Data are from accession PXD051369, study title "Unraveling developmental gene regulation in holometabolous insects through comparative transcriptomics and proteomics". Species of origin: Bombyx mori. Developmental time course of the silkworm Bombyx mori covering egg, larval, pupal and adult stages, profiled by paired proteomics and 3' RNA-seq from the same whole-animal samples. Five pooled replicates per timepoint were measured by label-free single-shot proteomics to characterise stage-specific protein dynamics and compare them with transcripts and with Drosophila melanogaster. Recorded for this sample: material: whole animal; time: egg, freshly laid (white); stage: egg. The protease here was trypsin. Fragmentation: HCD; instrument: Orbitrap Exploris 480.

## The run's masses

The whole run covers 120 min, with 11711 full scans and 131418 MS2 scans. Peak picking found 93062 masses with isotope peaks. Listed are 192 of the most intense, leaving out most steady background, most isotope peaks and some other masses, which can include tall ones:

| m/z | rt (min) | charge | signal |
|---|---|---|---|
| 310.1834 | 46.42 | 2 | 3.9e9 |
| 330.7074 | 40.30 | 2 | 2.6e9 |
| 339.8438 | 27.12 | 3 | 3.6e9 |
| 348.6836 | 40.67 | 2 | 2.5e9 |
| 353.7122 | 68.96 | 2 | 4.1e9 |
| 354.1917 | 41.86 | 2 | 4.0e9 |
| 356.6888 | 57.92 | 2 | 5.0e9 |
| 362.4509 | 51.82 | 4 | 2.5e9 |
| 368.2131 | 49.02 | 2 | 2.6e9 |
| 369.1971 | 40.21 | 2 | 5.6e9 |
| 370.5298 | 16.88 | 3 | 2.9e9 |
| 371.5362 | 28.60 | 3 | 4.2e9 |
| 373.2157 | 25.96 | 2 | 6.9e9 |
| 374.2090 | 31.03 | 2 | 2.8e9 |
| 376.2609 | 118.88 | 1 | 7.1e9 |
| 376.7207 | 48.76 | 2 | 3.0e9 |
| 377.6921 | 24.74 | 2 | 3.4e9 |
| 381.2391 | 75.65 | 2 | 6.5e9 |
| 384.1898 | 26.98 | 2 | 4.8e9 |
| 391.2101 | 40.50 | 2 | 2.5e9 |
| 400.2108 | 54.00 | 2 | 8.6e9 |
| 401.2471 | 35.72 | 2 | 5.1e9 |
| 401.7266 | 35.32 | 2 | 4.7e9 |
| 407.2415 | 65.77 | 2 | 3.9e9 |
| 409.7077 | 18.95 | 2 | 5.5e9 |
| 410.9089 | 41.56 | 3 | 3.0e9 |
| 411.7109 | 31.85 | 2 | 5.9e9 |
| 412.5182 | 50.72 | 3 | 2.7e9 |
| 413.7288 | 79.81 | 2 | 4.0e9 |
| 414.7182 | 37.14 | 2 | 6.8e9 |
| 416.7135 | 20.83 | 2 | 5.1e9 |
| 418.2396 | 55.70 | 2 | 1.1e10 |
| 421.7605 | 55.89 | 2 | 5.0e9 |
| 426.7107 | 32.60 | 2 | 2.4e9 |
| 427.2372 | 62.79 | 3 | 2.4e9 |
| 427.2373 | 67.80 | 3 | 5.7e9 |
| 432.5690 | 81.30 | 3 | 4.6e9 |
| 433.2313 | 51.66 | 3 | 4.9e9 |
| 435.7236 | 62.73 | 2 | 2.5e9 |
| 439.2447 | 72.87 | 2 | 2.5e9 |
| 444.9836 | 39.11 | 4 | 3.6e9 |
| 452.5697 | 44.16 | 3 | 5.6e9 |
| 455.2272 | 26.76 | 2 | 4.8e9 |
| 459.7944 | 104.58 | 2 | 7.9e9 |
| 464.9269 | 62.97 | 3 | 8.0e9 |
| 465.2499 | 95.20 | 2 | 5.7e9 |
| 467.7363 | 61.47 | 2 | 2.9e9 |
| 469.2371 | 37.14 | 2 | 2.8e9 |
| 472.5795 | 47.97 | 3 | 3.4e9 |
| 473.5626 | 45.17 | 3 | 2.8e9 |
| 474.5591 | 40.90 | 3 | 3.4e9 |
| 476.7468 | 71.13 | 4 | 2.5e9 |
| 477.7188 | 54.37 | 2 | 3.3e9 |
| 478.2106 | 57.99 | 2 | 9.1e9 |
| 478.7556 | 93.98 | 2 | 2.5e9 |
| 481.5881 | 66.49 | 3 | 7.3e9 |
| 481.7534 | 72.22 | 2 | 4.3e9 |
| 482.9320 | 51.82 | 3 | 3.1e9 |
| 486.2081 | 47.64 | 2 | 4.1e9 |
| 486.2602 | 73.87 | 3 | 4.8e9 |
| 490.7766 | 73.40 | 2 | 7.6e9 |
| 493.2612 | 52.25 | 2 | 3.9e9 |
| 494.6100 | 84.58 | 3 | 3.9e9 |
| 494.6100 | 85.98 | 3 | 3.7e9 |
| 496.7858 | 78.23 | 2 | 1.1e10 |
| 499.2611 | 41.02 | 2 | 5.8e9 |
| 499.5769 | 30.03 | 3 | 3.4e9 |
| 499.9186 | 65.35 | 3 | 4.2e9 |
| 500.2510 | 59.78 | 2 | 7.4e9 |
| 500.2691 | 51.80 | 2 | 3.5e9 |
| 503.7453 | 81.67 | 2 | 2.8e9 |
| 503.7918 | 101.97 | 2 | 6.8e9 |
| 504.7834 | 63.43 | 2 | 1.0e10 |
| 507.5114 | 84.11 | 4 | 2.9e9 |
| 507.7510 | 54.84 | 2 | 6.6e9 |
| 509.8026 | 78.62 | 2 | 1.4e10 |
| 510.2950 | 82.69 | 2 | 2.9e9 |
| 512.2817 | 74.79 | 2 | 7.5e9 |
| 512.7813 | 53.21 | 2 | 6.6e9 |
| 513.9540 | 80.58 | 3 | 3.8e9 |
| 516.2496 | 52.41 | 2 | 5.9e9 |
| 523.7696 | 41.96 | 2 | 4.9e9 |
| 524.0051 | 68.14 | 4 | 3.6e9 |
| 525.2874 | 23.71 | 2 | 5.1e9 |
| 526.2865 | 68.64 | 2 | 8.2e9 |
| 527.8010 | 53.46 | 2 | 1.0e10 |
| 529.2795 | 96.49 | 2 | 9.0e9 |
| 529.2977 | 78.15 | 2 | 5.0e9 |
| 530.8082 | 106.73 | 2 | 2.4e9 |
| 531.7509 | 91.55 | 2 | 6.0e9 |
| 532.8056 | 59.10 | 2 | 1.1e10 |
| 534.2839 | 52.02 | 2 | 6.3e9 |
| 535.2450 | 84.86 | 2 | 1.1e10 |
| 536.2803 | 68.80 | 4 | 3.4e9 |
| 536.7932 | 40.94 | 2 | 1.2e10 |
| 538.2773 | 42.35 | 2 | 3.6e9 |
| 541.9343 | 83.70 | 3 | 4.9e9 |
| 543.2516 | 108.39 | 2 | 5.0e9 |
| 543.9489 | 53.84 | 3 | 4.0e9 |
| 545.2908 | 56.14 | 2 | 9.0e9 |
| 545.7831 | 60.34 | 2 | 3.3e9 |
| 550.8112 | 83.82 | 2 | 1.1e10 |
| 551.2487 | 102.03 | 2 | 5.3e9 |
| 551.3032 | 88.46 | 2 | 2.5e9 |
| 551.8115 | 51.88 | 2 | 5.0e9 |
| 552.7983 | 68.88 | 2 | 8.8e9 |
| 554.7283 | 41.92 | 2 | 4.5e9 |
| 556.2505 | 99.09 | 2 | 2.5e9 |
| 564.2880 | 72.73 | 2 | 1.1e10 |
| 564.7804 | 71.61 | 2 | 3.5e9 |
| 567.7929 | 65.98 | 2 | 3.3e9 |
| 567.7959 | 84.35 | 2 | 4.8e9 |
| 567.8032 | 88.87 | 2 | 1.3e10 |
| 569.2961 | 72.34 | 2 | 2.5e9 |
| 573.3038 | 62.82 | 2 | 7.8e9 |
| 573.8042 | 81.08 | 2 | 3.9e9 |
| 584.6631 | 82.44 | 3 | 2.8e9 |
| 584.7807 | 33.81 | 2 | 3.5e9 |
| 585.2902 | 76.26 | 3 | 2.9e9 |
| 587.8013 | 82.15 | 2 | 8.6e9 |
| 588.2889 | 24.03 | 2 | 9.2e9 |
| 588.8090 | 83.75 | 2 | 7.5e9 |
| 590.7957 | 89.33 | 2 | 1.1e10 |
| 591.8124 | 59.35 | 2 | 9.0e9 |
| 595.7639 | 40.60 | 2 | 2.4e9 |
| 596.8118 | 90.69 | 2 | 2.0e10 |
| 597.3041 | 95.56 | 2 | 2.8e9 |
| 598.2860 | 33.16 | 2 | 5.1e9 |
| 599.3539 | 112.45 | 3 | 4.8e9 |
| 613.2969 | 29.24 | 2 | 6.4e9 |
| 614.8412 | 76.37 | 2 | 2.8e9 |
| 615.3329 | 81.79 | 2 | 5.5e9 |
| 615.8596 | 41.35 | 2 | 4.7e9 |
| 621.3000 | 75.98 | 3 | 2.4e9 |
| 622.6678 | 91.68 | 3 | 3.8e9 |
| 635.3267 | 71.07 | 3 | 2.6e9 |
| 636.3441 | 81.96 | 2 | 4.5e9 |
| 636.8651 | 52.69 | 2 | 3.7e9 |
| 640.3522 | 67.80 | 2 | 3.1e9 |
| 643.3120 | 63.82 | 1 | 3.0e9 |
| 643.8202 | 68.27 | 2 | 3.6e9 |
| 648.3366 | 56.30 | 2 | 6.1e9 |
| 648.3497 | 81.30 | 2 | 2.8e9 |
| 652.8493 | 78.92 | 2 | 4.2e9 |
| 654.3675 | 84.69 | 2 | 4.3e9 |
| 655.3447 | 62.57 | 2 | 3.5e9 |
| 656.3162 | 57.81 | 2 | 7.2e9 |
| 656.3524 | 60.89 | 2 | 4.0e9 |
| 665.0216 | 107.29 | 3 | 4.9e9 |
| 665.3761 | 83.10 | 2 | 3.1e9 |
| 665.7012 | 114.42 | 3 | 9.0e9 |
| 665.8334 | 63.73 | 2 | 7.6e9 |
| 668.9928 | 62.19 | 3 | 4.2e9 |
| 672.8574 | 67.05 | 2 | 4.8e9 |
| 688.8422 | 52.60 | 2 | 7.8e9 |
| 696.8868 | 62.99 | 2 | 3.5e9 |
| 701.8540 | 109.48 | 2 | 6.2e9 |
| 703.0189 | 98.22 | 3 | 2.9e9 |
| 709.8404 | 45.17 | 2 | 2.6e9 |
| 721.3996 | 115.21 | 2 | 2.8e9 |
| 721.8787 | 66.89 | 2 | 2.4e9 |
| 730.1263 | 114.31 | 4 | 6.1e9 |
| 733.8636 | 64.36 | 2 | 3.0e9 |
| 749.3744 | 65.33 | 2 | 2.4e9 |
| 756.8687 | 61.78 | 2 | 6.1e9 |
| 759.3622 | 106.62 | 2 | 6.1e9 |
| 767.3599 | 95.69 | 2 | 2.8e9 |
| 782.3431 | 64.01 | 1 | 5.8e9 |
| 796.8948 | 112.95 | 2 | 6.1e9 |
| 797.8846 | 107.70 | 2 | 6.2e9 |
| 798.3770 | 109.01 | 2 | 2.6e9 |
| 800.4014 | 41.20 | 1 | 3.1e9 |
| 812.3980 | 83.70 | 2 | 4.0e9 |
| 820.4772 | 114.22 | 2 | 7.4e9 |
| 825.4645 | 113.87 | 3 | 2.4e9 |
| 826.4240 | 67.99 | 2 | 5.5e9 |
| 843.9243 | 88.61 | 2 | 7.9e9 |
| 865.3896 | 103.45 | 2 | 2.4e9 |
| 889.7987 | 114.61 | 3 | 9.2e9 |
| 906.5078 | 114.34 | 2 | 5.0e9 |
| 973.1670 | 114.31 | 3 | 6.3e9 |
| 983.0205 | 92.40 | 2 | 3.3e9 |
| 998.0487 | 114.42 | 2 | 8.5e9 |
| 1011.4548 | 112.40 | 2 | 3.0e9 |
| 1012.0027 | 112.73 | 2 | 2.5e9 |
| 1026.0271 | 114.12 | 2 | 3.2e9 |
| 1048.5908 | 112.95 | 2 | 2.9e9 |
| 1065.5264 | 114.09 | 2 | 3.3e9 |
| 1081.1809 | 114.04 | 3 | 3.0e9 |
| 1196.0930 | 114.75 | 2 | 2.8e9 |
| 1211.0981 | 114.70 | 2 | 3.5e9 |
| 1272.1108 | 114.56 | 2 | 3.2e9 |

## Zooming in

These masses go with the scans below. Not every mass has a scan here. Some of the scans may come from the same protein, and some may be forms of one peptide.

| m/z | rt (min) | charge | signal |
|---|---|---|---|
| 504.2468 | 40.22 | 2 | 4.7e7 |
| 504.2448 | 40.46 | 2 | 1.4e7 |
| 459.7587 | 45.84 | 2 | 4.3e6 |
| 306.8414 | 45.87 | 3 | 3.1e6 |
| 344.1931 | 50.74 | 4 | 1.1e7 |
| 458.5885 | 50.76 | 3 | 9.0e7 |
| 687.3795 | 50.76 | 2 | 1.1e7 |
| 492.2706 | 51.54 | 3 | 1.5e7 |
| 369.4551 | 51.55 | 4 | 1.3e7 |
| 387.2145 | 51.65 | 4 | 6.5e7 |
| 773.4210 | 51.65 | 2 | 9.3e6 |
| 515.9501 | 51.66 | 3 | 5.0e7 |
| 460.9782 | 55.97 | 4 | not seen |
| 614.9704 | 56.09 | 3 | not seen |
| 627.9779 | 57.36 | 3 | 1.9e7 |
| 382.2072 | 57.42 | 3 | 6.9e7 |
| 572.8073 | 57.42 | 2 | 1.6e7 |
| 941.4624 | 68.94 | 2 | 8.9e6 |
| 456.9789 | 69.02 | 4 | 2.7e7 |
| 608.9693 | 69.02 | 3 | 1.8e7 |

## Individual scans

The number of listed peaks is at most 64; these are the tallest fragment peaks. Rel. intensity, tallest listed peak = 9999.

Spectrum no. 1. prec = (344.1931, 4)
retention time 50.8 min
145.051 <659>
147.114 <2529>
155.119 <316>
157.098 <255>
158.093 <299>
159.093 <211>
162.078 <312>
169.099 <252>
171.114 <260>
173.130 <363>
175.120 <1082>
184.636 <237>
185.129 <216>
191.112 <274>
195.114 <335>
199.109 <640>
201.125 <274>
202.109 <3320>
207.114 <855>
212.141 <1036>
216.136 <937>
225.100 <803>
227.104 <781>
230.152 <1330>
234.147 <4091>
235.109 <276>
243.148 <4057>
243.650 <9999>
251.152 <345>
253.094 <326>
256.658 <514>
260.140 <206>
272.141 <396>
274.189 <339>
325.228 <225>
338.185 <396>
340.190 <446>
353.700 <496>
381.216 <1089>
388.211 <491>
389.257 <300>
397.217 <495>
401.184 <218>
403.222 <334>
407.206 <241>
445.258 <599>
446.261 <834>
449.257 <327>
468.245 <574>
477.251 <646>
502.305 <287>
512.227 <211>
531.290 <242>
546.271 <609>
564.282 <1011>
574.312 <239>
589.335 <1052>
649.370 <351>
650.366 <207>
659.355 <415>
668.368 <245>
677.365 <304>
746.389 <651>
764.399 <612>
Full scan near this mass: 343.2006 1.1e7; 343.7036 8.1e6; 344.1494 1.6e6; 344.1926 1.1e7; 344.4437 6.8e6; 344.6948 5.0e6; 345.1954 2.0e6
Shortlist:
1. TKPEIHSLSFSK | 99%
From: Vitellogenin (VG, Q27309)
Peak labels: 147.11 y_1, 234.15 y_2, 381.22 y_3, 191.11 y_3^2, 468.25 y_4, 668.37 y_6, 230.15 b_2, 353.70 b_6^2, 397.22 b_7^2, 216.14 y_2-H2O, 212.14 b_2-H2O, 388.21 b_7-H2O^2, 338.19 IHS internal, 340.19 PEI internal, 477.25 PEIH internal, 564.28 PEIHS internal, 677.37 PEIHSL internal

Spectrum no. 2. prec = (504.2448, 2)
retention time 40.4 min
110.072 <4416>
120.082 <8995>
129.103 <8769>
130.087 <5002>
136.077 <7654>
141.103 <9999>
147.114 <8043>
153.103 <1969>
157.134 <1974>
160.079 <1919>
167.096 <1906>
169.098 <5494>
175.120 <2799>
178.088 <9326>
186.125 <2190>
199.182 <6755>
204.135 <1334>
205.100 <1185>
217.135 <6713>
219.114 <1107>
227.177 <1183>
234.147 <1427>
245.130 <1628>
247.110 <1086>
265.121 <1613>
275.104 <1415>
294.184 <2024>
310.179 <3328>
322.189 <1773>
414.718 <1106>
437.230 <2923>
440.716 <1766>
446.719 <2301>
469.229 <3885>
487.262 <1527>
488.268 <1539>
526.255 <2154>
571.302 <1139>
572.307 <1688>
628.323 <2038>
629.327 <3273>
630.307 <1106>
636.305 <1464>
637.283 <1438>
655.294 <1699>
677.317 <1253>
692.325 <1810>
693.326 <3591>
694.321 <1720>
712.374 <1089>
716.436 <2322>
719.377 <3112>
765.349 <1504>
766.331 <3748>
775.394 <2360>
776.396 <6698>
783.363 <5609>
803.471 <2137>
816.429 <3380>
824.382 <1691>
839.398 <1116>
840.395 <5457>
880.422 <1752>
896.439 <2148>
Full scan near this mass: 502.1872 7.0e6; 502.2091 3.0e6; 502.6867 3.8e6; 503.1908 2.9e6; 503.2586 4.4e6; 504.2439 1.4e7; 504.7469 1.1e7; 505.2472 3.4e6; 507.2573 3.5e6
Shortlist:
1. APFGM[Oxidation]H[Carbamidomethyl]FK | 75%
From: Vitellogenin (VG, Q27309), if the peptide is right
Peak labels: 147.11 y_1, 294.18 y_2, 488.27 y_3, 692.33 y_5, 839.40 y_6, 169.10 b_2, 129.10 y_1-H2O, 130.09 y_1-NH3, 571.30 y_4-CH4SO, 628.32 y_5-CH4SO, 775.39 y_6-CH4SO, 141.10 a_2, 110.07 immonium H, 120.08 immonium F

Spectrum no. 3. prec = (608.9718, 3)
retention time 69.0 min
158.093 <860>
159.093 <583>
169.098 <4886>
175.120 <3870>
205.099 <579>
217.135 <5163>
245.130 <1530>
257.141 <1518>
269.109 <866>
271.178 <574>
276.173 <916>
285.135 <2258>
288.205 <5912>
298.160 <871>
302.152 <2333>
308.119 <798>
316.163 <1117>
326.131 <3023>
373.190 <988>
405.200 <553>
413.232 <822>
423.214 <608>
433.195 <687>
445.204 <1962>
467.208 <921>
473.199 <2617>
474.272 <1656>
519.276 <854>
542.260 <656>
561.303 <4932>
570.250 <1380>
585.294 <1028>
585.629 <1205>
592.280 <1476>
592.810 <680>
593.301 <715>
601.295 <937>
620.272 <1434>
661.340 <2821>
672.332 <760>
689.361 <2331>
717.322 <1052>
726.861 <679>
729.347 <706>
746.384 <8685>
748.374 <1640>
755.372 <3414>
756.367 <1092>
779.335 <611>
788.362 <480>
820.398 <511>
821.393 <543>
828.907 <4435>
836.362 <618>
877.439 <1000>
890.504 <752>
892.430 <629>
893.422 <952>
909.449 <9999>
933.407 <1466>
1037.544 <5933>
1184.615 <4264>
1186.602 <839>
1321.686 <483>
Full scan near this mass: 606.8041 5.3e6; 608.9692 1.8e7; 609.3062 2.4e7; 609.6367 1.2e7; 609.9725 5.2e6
Shortlist:
1. APFGMHFKYGQSGEIR | 99%
From: Vitellogenin (VG, Q27309)
Peak labels: 175.12 y_1, 288.21 y_2, 474.27 y_4, 561.30 y_5, 689.36 y_6, 746.38 y_7, 909.45 y_8, 1037.54 y_9, 519.28 y_9^2, 1184.62 y_10, 592.81 y_10^2, 1321.69 y_11, 661.34 y_11^2, 726.86 y_12^2, 755.37 y_13^2, 828.91 y_14^2, 877.44 y_15^2, 585.29 y_15^3, 169.10 b_2, 373.19 b_4, 788.36 b_7, 158.09 y_1-NH3, 271.18 y_2-NH3, 672.33 y_6-NH3, 892.43 y_8-NH3, 820.40 y_14-NH3^2, 298.16 b_3-H2O, 205.10 FG internal, 217.14 PF-CO internal, 245.13 PF internal, 257.14 HF-CO internal, 269.11 MH internal, 276.17 FK internal, 285.14 HF internal, 302.15 PFG internal, 326.13 GMH internal, 413.23 HFK internal, 433.20 PFGM internal, 473.20 FGMH internal, 570.25 PFGMH internal, 717.32 PFGMHF internal, 585.63 y_15^3 isotope

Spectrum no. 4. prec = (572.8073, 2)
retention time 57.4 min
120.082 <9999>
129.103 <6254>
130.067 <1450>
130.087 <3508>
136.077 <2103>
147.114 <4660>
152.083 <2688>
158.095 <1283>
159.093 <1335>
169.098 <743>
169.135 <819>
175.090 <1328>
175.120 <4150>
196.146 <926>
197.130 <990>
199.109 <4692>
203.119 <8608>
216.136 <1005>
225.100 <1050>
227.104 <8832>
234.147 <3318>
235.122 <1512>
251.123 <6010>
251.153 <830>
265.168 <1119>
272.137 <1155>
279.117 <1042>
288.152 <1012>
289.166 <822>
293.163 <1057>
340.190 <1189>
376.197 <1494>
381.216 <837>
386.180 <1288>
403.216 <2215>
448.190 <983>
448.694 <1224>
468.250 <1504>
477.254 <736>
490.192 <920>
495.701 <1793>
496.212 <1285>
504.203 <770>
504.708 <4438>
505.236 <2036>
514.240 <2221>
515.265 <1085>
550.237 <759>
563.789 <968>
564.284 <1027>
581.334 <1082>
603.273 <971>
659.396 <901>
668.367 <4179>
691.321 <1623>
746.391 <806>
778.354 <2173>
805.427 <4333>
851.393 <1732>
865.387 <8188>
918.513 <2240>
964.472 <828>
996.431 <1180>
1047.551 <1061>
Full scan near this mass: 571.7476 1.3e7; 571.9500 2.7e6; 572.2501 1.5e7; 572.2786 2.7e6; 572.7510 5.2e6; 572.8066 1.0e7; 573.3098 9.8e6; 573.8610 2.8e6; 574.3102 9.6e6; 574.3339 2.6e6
Relative to scan 1, the neutral mass is about 229.14 Da lighter. The peaks in common include scan 1's y_1, y_2, y_3, y_4 and y_6.
Shortlist:
1. PEIHSLSFSK | 99%
From: Vitellogenin (VG, Q27309)
Peak labels: 147.11 y_1, 234.15 y_2, 381.22 y_3, 468.25 y_4, 581.33 y_5, 668.37 y_6, 805.43 y_7, 403.22 y_7^2, 918.51 y_8, 1047.55 y_9, 227.10 b_2, 340.19 b_3, 477.25 b_4, 564.28 b_5, 129.10 y_1-H2O, 130.09 y_1-NH3, 216.14 y_2-H2O, 746.39 b_7-H2O, 199.11 a_2, 225.10 HS internal, 251.15 IH internal, 120.08 immonium F

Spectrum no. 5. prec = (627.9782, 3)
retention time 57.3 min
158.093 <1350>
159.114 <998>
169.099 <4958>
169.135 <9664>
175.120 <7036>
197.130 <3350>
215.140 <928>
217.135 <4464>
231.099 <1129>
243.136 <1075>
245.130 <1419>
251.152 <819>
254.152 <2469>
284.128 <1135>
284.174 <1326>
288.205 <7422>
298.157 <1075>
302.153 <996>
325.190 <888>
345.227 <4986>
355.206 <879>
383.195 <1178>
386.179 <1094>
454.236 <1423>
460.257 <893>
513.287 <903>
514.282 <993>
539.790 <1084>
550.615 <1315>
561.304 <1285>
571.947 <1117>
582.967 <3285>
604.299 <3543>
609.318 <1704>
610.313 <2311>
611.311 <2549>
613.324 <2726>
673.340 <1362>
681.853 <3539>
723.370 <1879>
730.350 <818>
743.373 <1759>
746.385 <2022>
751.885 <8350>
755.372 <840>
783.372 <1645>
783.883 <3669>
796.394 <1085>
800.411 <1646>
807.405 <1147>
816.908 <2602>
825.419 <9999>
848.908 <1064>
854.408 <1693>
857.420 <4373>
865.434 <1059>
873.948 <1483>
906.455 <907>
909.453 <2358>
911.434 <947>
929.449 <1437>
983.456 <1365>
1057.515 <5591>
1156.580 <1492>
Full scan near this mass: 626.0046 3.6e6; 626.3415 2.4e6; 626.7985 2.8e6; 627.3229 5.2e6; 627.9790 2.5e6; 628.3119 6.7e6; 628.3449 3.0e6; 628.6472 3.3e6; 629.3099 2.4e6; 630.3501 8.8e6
Shortlist:
1. APFGMHFK[Carbamidomethyl]YGQSGEIR | 45%
2. APFGMH[Carbamidomethyl]FKYGQSGEIR | 25%
The fragments leave the site open.
From: Vitellogenin (VG, Q27309), if the peptide is right
Peak labels for the first candidate: 175.12 y_1, 288.21 y_2, 561.30 y_5, 746.39 y_7, 909.45 y_8, 755.37 y_12^2, 783.88 y_13^2, 857.42 y_14^2, 571.95 y_14^3, 604.30 y_15^3, 169.10 b_2, 854.41 b_15^2, 158.09 y_1-NH3, 848.91 y_14-NH3^2, 298.16 b_3-H2O, 302.15 PFG internal

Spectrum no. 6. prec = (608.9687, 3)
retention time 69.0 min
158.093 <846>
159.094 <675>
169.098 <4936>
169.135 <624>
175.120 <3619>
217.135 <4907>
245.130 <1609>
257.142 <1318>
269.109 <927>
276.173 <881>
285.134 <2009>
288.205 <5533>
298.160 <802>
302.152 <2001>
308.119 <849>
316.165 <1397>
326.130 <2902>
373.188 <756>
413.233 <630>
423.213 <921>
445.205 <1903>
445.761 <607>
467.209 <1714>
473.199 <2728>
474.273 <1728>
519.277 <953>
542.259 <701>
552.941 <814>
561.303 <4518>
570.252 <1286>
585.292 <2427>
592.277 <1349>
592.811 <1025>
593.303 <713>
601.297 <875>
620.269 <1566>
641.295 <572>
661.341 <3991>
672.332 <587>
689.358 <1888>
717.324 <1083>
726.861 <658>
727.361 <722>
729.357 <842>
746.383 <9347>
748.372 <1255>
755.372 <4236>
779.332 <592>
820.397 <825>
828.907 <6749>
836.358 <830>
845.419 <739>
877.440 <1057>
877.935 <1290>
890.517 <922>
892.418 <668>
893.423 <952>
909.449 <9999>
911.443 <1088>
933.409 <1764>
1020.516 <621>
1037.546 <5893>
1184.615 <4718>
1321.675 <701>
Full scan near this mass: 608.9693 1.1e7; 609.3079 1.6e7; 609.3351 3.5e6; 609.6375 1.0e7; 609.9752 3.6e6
Same precursor as scan 3 and at about the same time. Shared peaks include scan 3's y_10^2, y_11, y_11^2, y_12^2, y_13^2, y_14^2, y_15^2 and y_15^3.
Shortlist:
1. APFGMHFKYGQSGEIR | 99%
From: Vitellogenin (VG, Q27309)
Peak labels: 175.12 y_1, 288.21 y_2, 474.27 y_4, 561.30 y_5, 689.36 y_6, 746.38 y_7, 909.45 y_8, 1037.55 y_9, 519.28 y_9^2, 1184.62 y_10, 592.81 y_10^2, 1321.68 y_11, 661.34 y_11^2, 726.86 y_12^2, 755.37 y_13^2, 828.91 y_14^2, 552.94 y_14^3, 877.44 y_15^2, 585.29 y_15^3, 169.10 b_2, 316.17 b_3, 373.19 b_4, 641.30 b_6, 158.09 y_1-NH3, 672.33 y_6-NH3, 729.36 y_7-NH3, 892.42 y_8-NH3, 1020.52 y_9-NH3, 820.40 y_14-NH3^2, 298.16 b_3-H2O, 217.14 PF-CO internal, 245.13 PF internal, 257.14 HF-CO internal, 269.11 MH internal, 276.17 FK internal, 285.13 HF internal, 302.15 PFG internal, 326.13 GMH internal, 413.23 HFK internal, 473.20 FGMH internal, 570.25 PFGMH internal, 717.32 PFGMHF internal, 727.36 y_12^2 isotope, 877.94 y_15^2 isotope

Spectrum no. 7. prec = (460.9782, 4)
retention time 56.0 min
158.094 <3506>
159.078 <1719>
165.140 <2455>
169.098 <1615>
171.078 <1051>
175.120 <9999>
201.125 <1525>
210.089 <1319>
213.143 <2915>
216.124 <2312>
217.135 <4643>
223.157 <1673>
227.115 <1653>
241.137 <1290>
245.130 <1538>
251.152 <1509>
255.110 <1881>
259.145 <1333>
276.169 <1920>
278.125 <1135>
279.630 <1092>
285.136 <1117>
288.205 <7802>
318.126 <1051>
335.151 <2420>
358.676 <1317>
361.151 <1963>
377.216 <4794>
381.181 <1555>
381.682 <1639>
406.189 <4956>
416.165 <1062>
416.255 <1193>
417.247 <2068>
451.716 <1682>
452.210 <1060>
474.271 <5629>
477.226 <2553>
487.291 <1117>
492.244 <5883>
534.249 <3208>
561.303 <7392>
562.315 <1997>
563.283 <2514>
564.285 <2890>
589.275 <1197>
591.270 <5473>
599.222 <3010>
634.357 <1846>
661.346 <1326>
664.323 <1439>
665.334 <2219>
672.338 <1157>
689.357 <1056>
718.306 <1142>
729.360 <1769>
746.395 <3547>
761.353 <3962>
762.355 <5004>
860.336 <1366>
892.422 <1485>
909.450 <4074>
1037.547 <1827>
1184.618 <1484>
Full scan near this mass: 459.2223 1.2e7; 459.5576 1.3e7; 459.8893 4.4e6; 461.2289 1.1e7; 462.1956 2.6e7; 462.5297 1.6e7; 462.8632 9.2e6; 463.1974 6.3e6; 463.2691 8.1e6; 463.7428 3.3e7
Relative to scan 3, this peptide measures about 15.99 Da heavier. Shared peaks include that scan's y_2, y_4, y_5, y_6, y_8, y_9, y_10 and y_11^2.
Shortlist:
1. APFGM[Oxidation]HFKYGQSGEIR | 99%
From: Vitellogenin (VG, Q27309)
Peak labels: 175.12 y_1, 288.21 y_2, 417.25 y_3, 474.27 y_4, 561.30 y_5, 689.36 y_6, 909.45 y_8, 1037.55 y_9, 1184.62 y_10, 661.35 y_11^2, 169.10 b_2, 158.09 y_1-NH3, 672.34 y_6-NH3, 729.36 y_7-NH3, 892.42 y_8-NH3

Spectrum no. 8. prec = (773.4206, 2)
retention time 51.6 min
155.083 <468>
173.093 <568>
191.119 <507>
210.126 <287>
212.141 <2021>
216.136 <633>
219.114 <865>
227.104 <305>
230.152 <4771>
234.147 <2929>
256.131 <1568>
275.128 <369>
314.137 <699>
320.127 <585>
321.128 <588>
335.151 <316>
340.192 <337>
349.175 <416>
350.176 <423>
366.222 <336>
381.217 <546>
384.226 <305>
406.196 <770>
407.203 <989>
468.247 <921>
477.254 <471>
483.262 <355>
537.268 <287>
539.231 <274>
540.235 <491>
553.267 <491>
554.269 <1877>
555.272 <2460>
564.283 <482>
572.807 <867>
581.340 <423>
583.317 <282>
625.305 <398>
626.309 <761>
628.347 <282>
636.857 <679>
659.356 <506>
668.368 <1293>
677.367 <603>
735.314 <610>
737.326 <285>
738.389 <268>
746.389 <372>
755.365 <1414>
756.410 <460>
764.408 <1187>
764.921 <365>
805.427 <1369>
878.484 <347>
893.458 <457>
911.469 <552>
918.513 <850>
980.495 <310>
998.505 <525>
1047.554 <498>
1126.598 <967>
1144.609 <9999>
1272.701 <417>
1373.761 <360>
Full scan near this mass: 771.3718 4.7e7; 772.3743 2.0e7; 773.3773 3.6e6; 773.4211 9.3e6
Relative to scan 1, this peptide measures about 172.08 Da heavier. The peaks in common include scan 1's y_2, y_3, y_4 and y_6. Shifted by that mass, divided by the ion's charge: scan 1's b_7^2 to 483.26 (b_9^2 here).
Shortlist:
1. ATTKPEIHSLSFSK | 99%
From: Vitellogenin (VG, Q27309)
Peak labels: 234.15 y_2, 381.22 y_3, 468.25 y_4, 581.34 y_5, 668.37 y_6, 805.43 y_7, 918.51 y_8, 1047.55 y_9, 1144.61 y_10, 572.81 y_10^2, 1272.70 y_11, 636.86 y_11^2, 1373.76 y_12, 173.09 b_2, 878.48 b_8, 483.26 b_9^2, 583.32 b_11^2, 216.14 y_2-H2O, 1126.60 y_10-H2O, 628.35 y_11-NH3^2, 155.08 b_2-H2O, 256.13 b_3-H2O, 384.23 b_4-H2O, 212.14 TK-H2O internal, 227.10 PE internal, 230.15 TK internal, 340.19 PEI internal, 564.28 PEIHS internal, 677.37 PEIHSL internal

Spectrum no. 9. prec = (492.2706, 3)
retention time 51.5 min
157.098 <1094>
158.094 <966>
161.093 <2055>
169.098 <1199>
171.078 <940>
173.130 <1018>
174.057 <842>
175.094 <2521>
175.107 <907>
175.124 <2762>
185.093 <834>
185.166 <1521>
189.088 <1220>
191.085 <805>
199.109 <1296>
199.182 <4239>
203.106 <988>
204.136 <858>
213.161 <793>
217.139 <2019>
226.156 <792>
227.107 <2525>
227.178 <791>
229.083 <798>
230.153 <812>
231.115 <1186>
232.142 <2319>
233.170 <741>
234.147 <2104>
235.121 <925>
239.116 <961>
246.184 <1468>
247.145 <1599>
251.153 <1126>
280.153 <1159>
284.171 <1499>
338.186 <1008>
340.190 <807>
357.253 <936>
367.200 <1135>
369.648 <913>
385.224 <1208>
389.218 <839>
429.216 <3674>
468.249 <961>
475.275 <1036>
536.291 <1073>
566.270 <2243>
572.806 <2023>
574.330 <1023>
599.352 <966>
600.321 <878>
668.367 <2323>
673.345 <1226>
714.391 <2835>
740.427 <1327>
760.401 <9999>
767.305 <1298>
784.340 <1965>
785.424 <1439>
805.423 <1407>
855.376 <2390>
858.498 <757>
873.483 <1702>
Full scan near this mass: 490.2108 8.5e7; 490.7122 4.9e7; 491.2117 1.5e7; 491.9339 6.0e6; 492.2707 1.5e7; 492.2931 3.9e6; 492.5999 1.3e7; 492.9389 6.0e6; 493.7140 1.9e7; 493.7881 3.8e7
Relative to scan 8, this peptide measures about 71.04 Da lighter. Recurring here: scan 8's y_2, y_4, y_6, y_7 and y_10^2.
Shortlist:
1. TTKPEIHSLSFSK | 85%
From: Vitellogenin (VG, Q27309)
Peak labels: 234.15 y_2, 468.25 y_4, 668.37 y_6, 805.42 y_7, 572.81 y_10^2, 203.11 b_2, 185.09 b_2-H2O, 157.10 b_3-H2O^2, 175.11 a_2

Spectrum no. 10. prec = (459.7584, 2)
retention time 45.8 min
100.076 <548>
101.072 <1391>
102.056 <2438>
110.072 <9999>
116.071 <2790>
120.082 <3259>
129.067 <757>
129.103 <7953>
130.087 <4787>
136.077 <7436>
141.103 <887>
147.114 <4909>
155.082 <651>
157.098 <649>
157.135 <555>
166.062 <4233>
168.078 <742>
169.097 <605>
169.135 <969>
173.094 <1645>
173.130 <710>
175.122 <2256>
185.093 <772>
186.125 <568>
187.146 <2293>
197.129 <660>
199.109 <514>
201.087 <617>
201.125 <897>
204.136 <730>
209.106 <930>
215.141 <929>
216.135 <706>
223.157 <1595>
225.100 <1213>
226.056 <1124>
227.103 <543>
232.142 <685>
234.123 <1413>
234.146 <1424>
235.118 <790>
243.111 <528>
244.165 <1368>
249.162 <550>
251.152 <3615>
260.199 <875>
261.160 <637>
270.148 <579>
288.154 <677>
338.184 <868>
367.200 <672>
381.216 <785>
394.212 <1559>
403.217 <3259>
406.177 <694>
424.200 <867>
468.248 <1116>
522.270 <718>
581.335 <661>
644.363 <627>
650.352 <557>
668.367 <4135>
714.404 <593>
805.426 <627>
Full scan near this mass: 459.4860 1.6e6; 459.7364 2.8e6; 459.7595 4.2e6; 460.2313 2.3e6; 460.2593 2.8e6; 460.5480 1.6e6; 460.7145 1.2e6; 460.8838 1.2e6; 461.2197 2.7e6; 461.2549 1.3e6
Compared with scan 4, the neutral mass is about 226.10 Da lighter. The peaks in common include that scan's y_1, y_2, y_3, y_4, y_5, y_6, y_7 and y_7^2. Shifted by that mass: scan 4's b_4 to 251.15 (b_2 here), b_5 to 338.18 (b_3 here).
Shortlist:
1. IHSLSFSK | 99%
From: Vitellogenin (VG, Q27309)
Peak labels: 147.11 y_1, 234.15 y_2, 381.22 y_3, 468.25 y_4, 581.34 y_5, 668.37 y_6, 805.43 y_7, 403.22 y_7^2, 251.15 b_2, 338.18 b_3, 129.10 y_1-H2O, 130.09 y_1-NH3, 216.14 y_2-H2O, 650.35 y_6-H2O, 394.21 y_7-H2O^2, 223.16 a_2, 173.13 SL-CO internal, 201.13 SL internal, 225.10 HS internal, 110.07 immonium H, 120.08 immonium F

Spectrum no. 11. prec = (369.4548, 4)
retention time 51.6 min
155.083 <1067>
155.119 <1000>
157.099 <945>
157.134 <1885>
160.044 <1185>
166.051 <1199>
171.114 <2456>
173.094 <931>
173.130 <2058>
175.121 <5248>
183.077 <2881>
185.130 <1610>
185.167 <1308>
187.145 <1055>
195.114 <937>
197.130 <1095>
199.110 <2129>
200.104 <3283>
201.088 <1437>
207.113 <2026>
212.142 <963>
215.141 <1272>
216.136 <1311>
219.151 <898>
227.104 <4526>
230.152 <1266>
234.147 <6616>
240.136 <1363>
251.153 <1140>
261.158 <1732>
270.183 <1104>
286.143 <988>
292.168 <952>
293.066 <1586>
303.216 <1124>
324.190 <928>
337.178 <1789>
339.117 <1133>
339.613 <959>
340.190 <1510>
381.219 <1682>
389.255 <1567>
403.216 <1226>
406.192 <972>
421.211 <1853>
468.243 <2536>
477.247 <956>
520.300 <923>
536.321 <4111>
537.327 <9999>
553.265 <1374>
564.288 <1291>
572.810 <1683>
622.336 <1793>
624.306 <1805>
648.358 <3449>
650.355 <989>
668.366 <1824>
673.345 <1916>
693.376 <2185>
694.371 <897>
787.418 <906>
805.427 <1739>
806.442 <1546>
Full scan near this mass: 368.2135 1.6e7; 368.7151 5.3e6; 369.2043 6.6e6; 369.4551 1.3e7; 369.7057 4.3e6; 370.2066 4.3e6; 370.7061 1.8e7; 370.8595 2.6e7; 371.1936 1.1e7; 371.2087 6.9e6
The same neutral mass as scan 9, at another charge and at about the same time. Recurring here: scan 9's y_2, y_4, y_6, y_7 and y_10^2.
Shortlist:
1. TTKPEIHSLSFSK | 99%
From: Vitellogenin (VG, Q27309)
Peak labels: 234.15 y_2, 381.22 y_3, 468.24 y_4, 668.37 y_6, 805.43 y_7, 403.22 y_7^2, 572.81 y_10^2, 216.14 y_2-H2O, 650.36 y_6-H2O, 787.42 y_7-H2O, 564.29 y_10-NH3^2, 157.10 b_3-H2O^2

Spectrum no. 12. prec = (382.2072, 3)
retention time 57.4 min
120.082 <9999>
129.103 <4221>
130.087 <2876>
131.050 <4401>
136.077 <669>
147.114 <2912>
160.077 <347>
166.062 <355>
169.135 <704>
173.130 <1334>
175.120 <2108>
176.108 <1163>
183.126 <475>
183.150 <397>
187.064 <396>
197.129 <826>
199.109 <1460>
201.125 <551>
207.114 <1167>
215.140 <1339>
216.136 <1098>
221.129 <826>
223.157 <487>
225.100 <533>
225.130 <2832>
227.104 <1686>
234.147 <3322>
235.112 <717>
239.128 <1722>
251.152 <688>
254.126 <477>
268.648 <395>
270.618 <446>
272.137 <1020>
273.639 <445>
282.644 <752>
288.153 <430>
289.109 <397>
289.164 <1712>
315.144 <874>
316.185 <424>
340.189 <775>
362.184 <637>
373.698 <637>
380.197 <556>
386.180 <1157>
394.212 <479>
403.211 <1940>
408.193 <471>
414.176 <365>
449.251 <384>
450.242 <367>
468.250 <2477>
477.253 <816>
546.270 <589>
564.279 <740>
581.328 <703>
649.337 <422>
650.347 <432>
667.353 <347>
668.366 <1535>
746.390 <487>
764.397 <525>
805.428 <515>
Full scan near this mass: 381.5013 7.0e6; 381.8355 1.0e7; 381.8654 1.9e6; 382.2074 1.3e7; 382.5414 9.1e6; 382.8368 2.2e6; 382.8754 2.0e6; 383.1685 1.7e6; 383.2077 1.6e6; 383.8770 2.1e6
Same neutral mass as scan 4, at another charge and at about the same time. Shared peaks include scan 4's b_4, b_5, y_1, y_2, y_4, y_5, y_6 and y_7.
Shortlist:
1. PEIHSLSFSK | 99%
From: Vitellogenin (VG, Q27309)
Peak labels: 147.11 y_1, 234.15 y_2, 468.25 y_4, 581.33 y_5, 668.37 y_6, 805.43 y_7, 227.10 b_2, 340.19 b_3, 477.25 b_4, 239.13 b_4^2, 564.28 b_5, 282.64 b_5^2, 764.40 b_7, 129.10 y_1-H2O, 130.09 y_1-NH3, 216.14 y_2-H2O, 450.24 y_4-H2O, 650.35 y_6-H2O, 394.21 y_7-H2O^2, 546.27 b_5-H2O, 273.64 b_5-H2O^2, 746.39 b_7-H2O, 373.70 b_7-H2O^2, 199.11 a_2, 449.25 a_4, 173.13 SL-CO internal, 201.13 SL internal, 207.11 SF-CO internal, 223.16 IH-CO internal, 225.10 HS internal, 235.11 SF internal, 251.15 IH internal, 362.18 EIH-H2O internal, 380.20 EIH internal, 120.08 immonium F

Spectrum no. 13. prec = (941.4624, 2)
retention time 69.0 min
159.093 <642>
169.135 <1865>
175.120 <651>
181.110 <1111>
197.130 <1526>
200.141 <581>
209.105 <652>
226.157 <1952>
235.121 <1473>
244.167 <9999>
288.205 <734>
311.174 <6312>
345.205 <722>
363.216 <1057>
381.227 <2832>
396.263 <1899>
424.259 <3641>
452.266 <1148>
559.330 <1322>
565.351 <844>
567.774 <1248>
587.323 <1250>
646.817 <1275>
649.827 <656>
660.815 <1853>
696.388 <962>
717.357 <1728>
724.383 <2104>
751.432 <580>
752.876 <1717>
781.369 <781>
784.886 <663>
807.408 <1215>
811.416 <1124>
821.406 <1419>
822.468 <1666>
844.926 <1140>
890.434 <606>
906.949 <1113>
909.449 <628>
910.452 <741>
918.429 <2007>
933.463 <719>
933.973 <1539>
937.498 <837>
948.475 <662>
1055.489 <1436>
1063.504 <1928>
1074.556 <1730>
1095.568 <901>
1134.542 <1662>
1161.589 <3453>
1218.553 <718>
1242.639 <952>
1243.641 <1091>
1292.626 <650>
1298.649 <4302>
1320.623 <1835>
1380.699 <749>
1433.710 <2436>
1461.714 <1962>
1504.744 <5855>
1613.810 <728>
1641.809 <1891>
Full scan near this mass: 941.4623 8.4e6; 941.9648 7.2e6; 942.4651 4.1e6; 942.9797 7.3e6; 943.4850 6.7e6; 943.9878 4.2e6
Shortlist:
1. APFGMHFK[Carbamidomethyl]YGQSGEIR | 20%
2. APFGMH[Carbamidomethyl]FKYGQSGEIR | 10%
The fragments leave the site open.
From: Vitellogenin (VG, Q27309), if the peptide is right
Peak labels for the first candidate: 175.12 y_1, 288.21 y_2, 909.45 y_8

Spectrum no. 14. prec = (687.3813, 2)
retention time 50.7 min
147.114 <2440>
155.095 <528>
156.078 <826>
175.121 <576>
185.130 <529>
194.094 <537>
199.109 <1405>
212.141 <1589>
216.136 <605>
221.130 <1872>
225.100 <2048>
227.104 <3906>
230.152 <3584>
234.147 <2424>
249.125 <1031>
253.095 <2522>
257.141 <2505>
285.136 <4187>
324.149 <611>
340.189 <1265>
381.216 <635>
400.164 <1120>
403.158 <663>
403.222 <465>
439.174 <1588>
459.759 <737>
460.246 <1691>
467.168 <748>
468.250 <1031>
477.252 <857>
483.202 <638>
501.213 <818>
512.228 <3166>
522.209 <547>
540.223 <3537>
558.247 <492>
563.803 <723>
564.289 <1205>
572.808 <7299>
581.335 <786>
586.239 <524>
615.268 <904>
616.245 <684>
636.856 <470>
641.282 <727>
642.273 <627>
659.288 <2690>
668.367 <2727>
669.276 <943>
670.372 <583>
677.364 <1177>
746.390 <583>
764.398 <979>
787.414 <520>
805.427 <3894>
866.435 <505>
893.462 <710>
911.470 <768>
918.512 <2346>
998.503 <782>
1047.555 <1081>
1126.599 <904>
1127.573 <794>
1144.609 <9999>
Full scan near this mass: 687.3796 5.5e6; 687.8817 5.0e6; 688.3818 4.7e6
Same neutral mass as scan 1, in a different charge state and at about the same time. Recurring here: that scan's b_2, y_1, y_2, y_3, y_4 and y_6.
Shortlist:
1. TKPEIHSLSFSK | 99%
From: Vitellogenin (VG, Q27309)
Peak labels: 147.11 y_1, 234.15 y_2, 381.22 y_3, 468.25 y_4, 581.34 y_5, 668.37 y_6, 805.43 y_7, 403.22 y_7^2, 918.51 y_8, 459.76 y_8^2, 1047.56 y_9, 1144.61 y_10, 572.81 y_10^2, 636.86 y_11^2, 230.15 b_2, 216.14 y_2-H2O, 787.41 y_7-H2O, 1126.60 y_10-H2O, 1127.57 y_10-NH3, 563.80 y_10-H2O^2, 564.29 y_10-NH3^2, 212.14 b_2-H2O, 199.11 PE-CO internal, 225.10 HS internal, 227.10 PE internal, 340.19 PEI internal, 477.25 PEIH internal, 677.36 PEIHSL internal

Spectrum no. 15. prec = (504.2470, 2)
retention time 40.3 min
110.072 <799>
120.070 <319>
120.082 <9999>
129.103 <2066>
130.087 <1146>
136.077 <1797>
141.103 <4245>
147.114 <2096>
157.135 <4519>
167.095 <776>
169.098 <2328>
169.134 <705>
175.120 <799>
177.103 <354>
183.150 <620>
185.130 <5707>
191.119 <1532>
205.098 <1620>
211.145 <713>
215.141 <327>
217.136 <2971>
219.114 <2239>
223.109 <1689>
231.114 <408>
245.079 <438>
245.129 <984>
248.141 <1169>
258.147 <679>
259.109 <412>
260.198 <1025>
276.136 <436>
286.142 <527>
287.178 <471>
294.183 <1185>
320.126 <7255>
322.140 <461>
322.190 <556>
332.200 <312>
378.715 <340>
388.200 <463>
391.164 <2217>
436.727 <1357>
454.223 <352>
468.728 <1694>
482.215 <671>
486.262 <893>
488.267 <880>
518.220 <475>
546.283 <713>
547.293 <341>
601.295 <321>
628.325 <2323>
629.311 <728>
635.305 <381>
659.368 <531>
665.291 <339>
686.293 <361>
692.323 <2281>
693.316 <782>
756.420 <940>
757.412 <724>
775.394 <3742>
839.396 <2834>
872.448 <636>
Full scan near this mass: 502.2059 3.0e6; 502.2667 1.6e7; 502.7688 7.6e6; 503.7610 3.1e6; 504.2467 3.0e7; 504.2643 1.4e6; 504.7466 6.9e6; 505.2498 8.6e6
Shortlist:
1. APFGM[Oxidation]H[Carbamidomethyl]FK | 75%
From: Vitellogenin (VG, Q27309), if the peptide is right
Peak labels: 147.11 y_1, 294.18 y_2, 488.27 y_3, 635.31 y_4, 692.32 y_5, 839.40 y_6, 468.73 y_7^2, 169.10 b_2, 129.10 y_1-H2O, 130.09 y_1-NH3, 628.33 y_5-CH4SO, 775.39 y_6-CH4SO, 872.45 y_7-CH4SO, 436.73 y_7-CH4SO^2, 141.10 a_2, 110.07 immonium H, 120.08 immonium F

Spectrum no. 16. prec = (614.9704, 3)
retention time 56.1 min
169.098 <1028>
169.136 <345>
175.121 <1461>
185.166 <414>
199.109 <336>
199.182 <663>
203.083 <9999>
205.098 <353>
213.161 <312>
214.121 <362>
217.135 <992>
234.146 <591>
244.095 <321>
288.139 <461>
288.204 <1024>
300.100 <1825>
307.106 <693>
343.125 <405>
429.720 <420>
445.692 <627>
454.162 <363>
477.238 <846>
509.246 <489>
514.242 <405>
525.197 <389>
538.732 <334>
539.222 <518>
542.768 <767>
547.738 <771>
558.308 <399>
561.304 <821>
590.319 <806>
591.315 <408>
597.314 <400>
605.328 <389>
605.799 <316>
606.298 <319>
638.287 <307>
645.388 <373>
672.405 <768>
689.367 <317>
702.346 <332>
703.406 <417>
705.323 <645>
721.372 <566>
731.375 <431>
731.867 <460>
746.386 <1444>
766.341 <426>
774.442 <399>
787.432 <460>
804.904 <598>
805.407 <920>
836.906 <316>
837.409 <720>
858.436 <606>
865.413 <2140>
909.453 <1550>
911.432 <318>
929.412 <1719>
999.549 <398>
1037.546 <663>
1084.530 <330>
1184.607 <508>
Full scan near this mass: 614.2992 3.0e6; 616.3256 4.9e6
Shortlist:
1. APFGM[Oxidation]HFKYGQSGEIR as its M+2 isotope | 90%
2. APFGMH[Oxidation]FKYGQSGEIR as its M+2 isotope | 10%
The fragments leave the site open.
From: Vitellogenin (VG, Q27309)
Peak labels for the first candidate: 175.12 y_1, 288.20 y_2, 561.30 y_5, 689.37 y_6, 746.39 y_7, 909.45 y_8, 1037.55 y_9, 1184.61 y_10, 836.91 y_14^2, 169.10 b_2, 804.90 y_14-CH4SO^2, 805.41 y_14-CH4SO^2 isotope, 837.41 y_14^2 isotope

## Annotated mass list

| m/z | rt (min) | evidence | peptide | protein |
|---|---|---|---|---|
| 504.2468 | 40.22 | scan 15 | APFGM[Oxidation]H[Carbamidomethyl]FK (uncertain) | VG, if the peptide is right |
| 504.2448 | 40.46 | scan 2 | APFGM[Oxidation]H[Carbamidomethyl]FK (uncertain) | VG, if the peptide is right |
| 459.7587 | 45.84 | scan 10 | IHSLSFSK | VG |
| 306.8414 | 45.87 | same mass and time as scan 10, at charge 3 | IHSLSFSK | VG |
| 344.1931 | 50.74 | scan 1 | TKPEIHSLSFSK | VG |
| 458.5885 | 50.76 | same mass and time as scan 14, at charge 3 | TKPEIHSLSFSK | VG |
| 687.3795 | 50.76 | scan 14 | TKPEIHSLSFSK | VG |
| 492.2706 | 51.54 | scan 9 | TTKPEIHSLSFSK | VG |
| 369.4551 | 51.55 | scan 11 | TTKPEIHSLSFSK | VG |
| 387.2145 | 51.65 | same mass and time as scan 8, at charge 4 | ATTKPEIHSLSFSK | VG |
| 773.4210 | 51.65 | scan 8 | ATTKPEIHSLSFSK | VG |
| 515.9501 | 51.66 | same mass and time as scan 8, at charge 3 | ATTKPEIHSLSFSK | VG |
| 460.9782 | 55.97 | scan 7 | APFGM[Oxidation]HFKYGQSGEIR | VG |
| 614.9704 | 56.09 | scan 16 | APFGM[Oxidation]HFKYGQSGEIR as its M+2 isotope (site uncertain) | VG |
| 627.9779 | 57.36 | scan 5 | APFGMHFK[Carbamidomethyl]YGQSGEIR (only a guess) | VG, if the peptide is right |
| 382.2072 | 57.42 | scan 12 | PEIHSLSFSK | VG |
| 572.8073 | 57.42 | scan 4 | PEIHSLSFSK | VG |
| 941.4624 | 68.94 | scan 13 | APFGMHFK[Carbamidomethyl]YGQSGEIR (only a guess) | VG, if the peptide is right |
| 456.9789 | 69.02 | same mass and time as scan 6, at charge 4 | APFGMHFKYGQSGEIR | VG |
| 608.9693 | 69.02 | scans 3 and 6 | APFGMHFKYGQSGEIR | VG |

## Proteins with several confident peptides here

- Scans 1, 3, 4, 6, 7, 8, 9, 10, 11, 12, 14 and 16: 6 peptides of Vitellogenin (VG, Q27309). These scans cover residues 1255-1268 and 1276-1291 of its 1782 residues. Scans 2, 5, 13 and 15 may belong here too.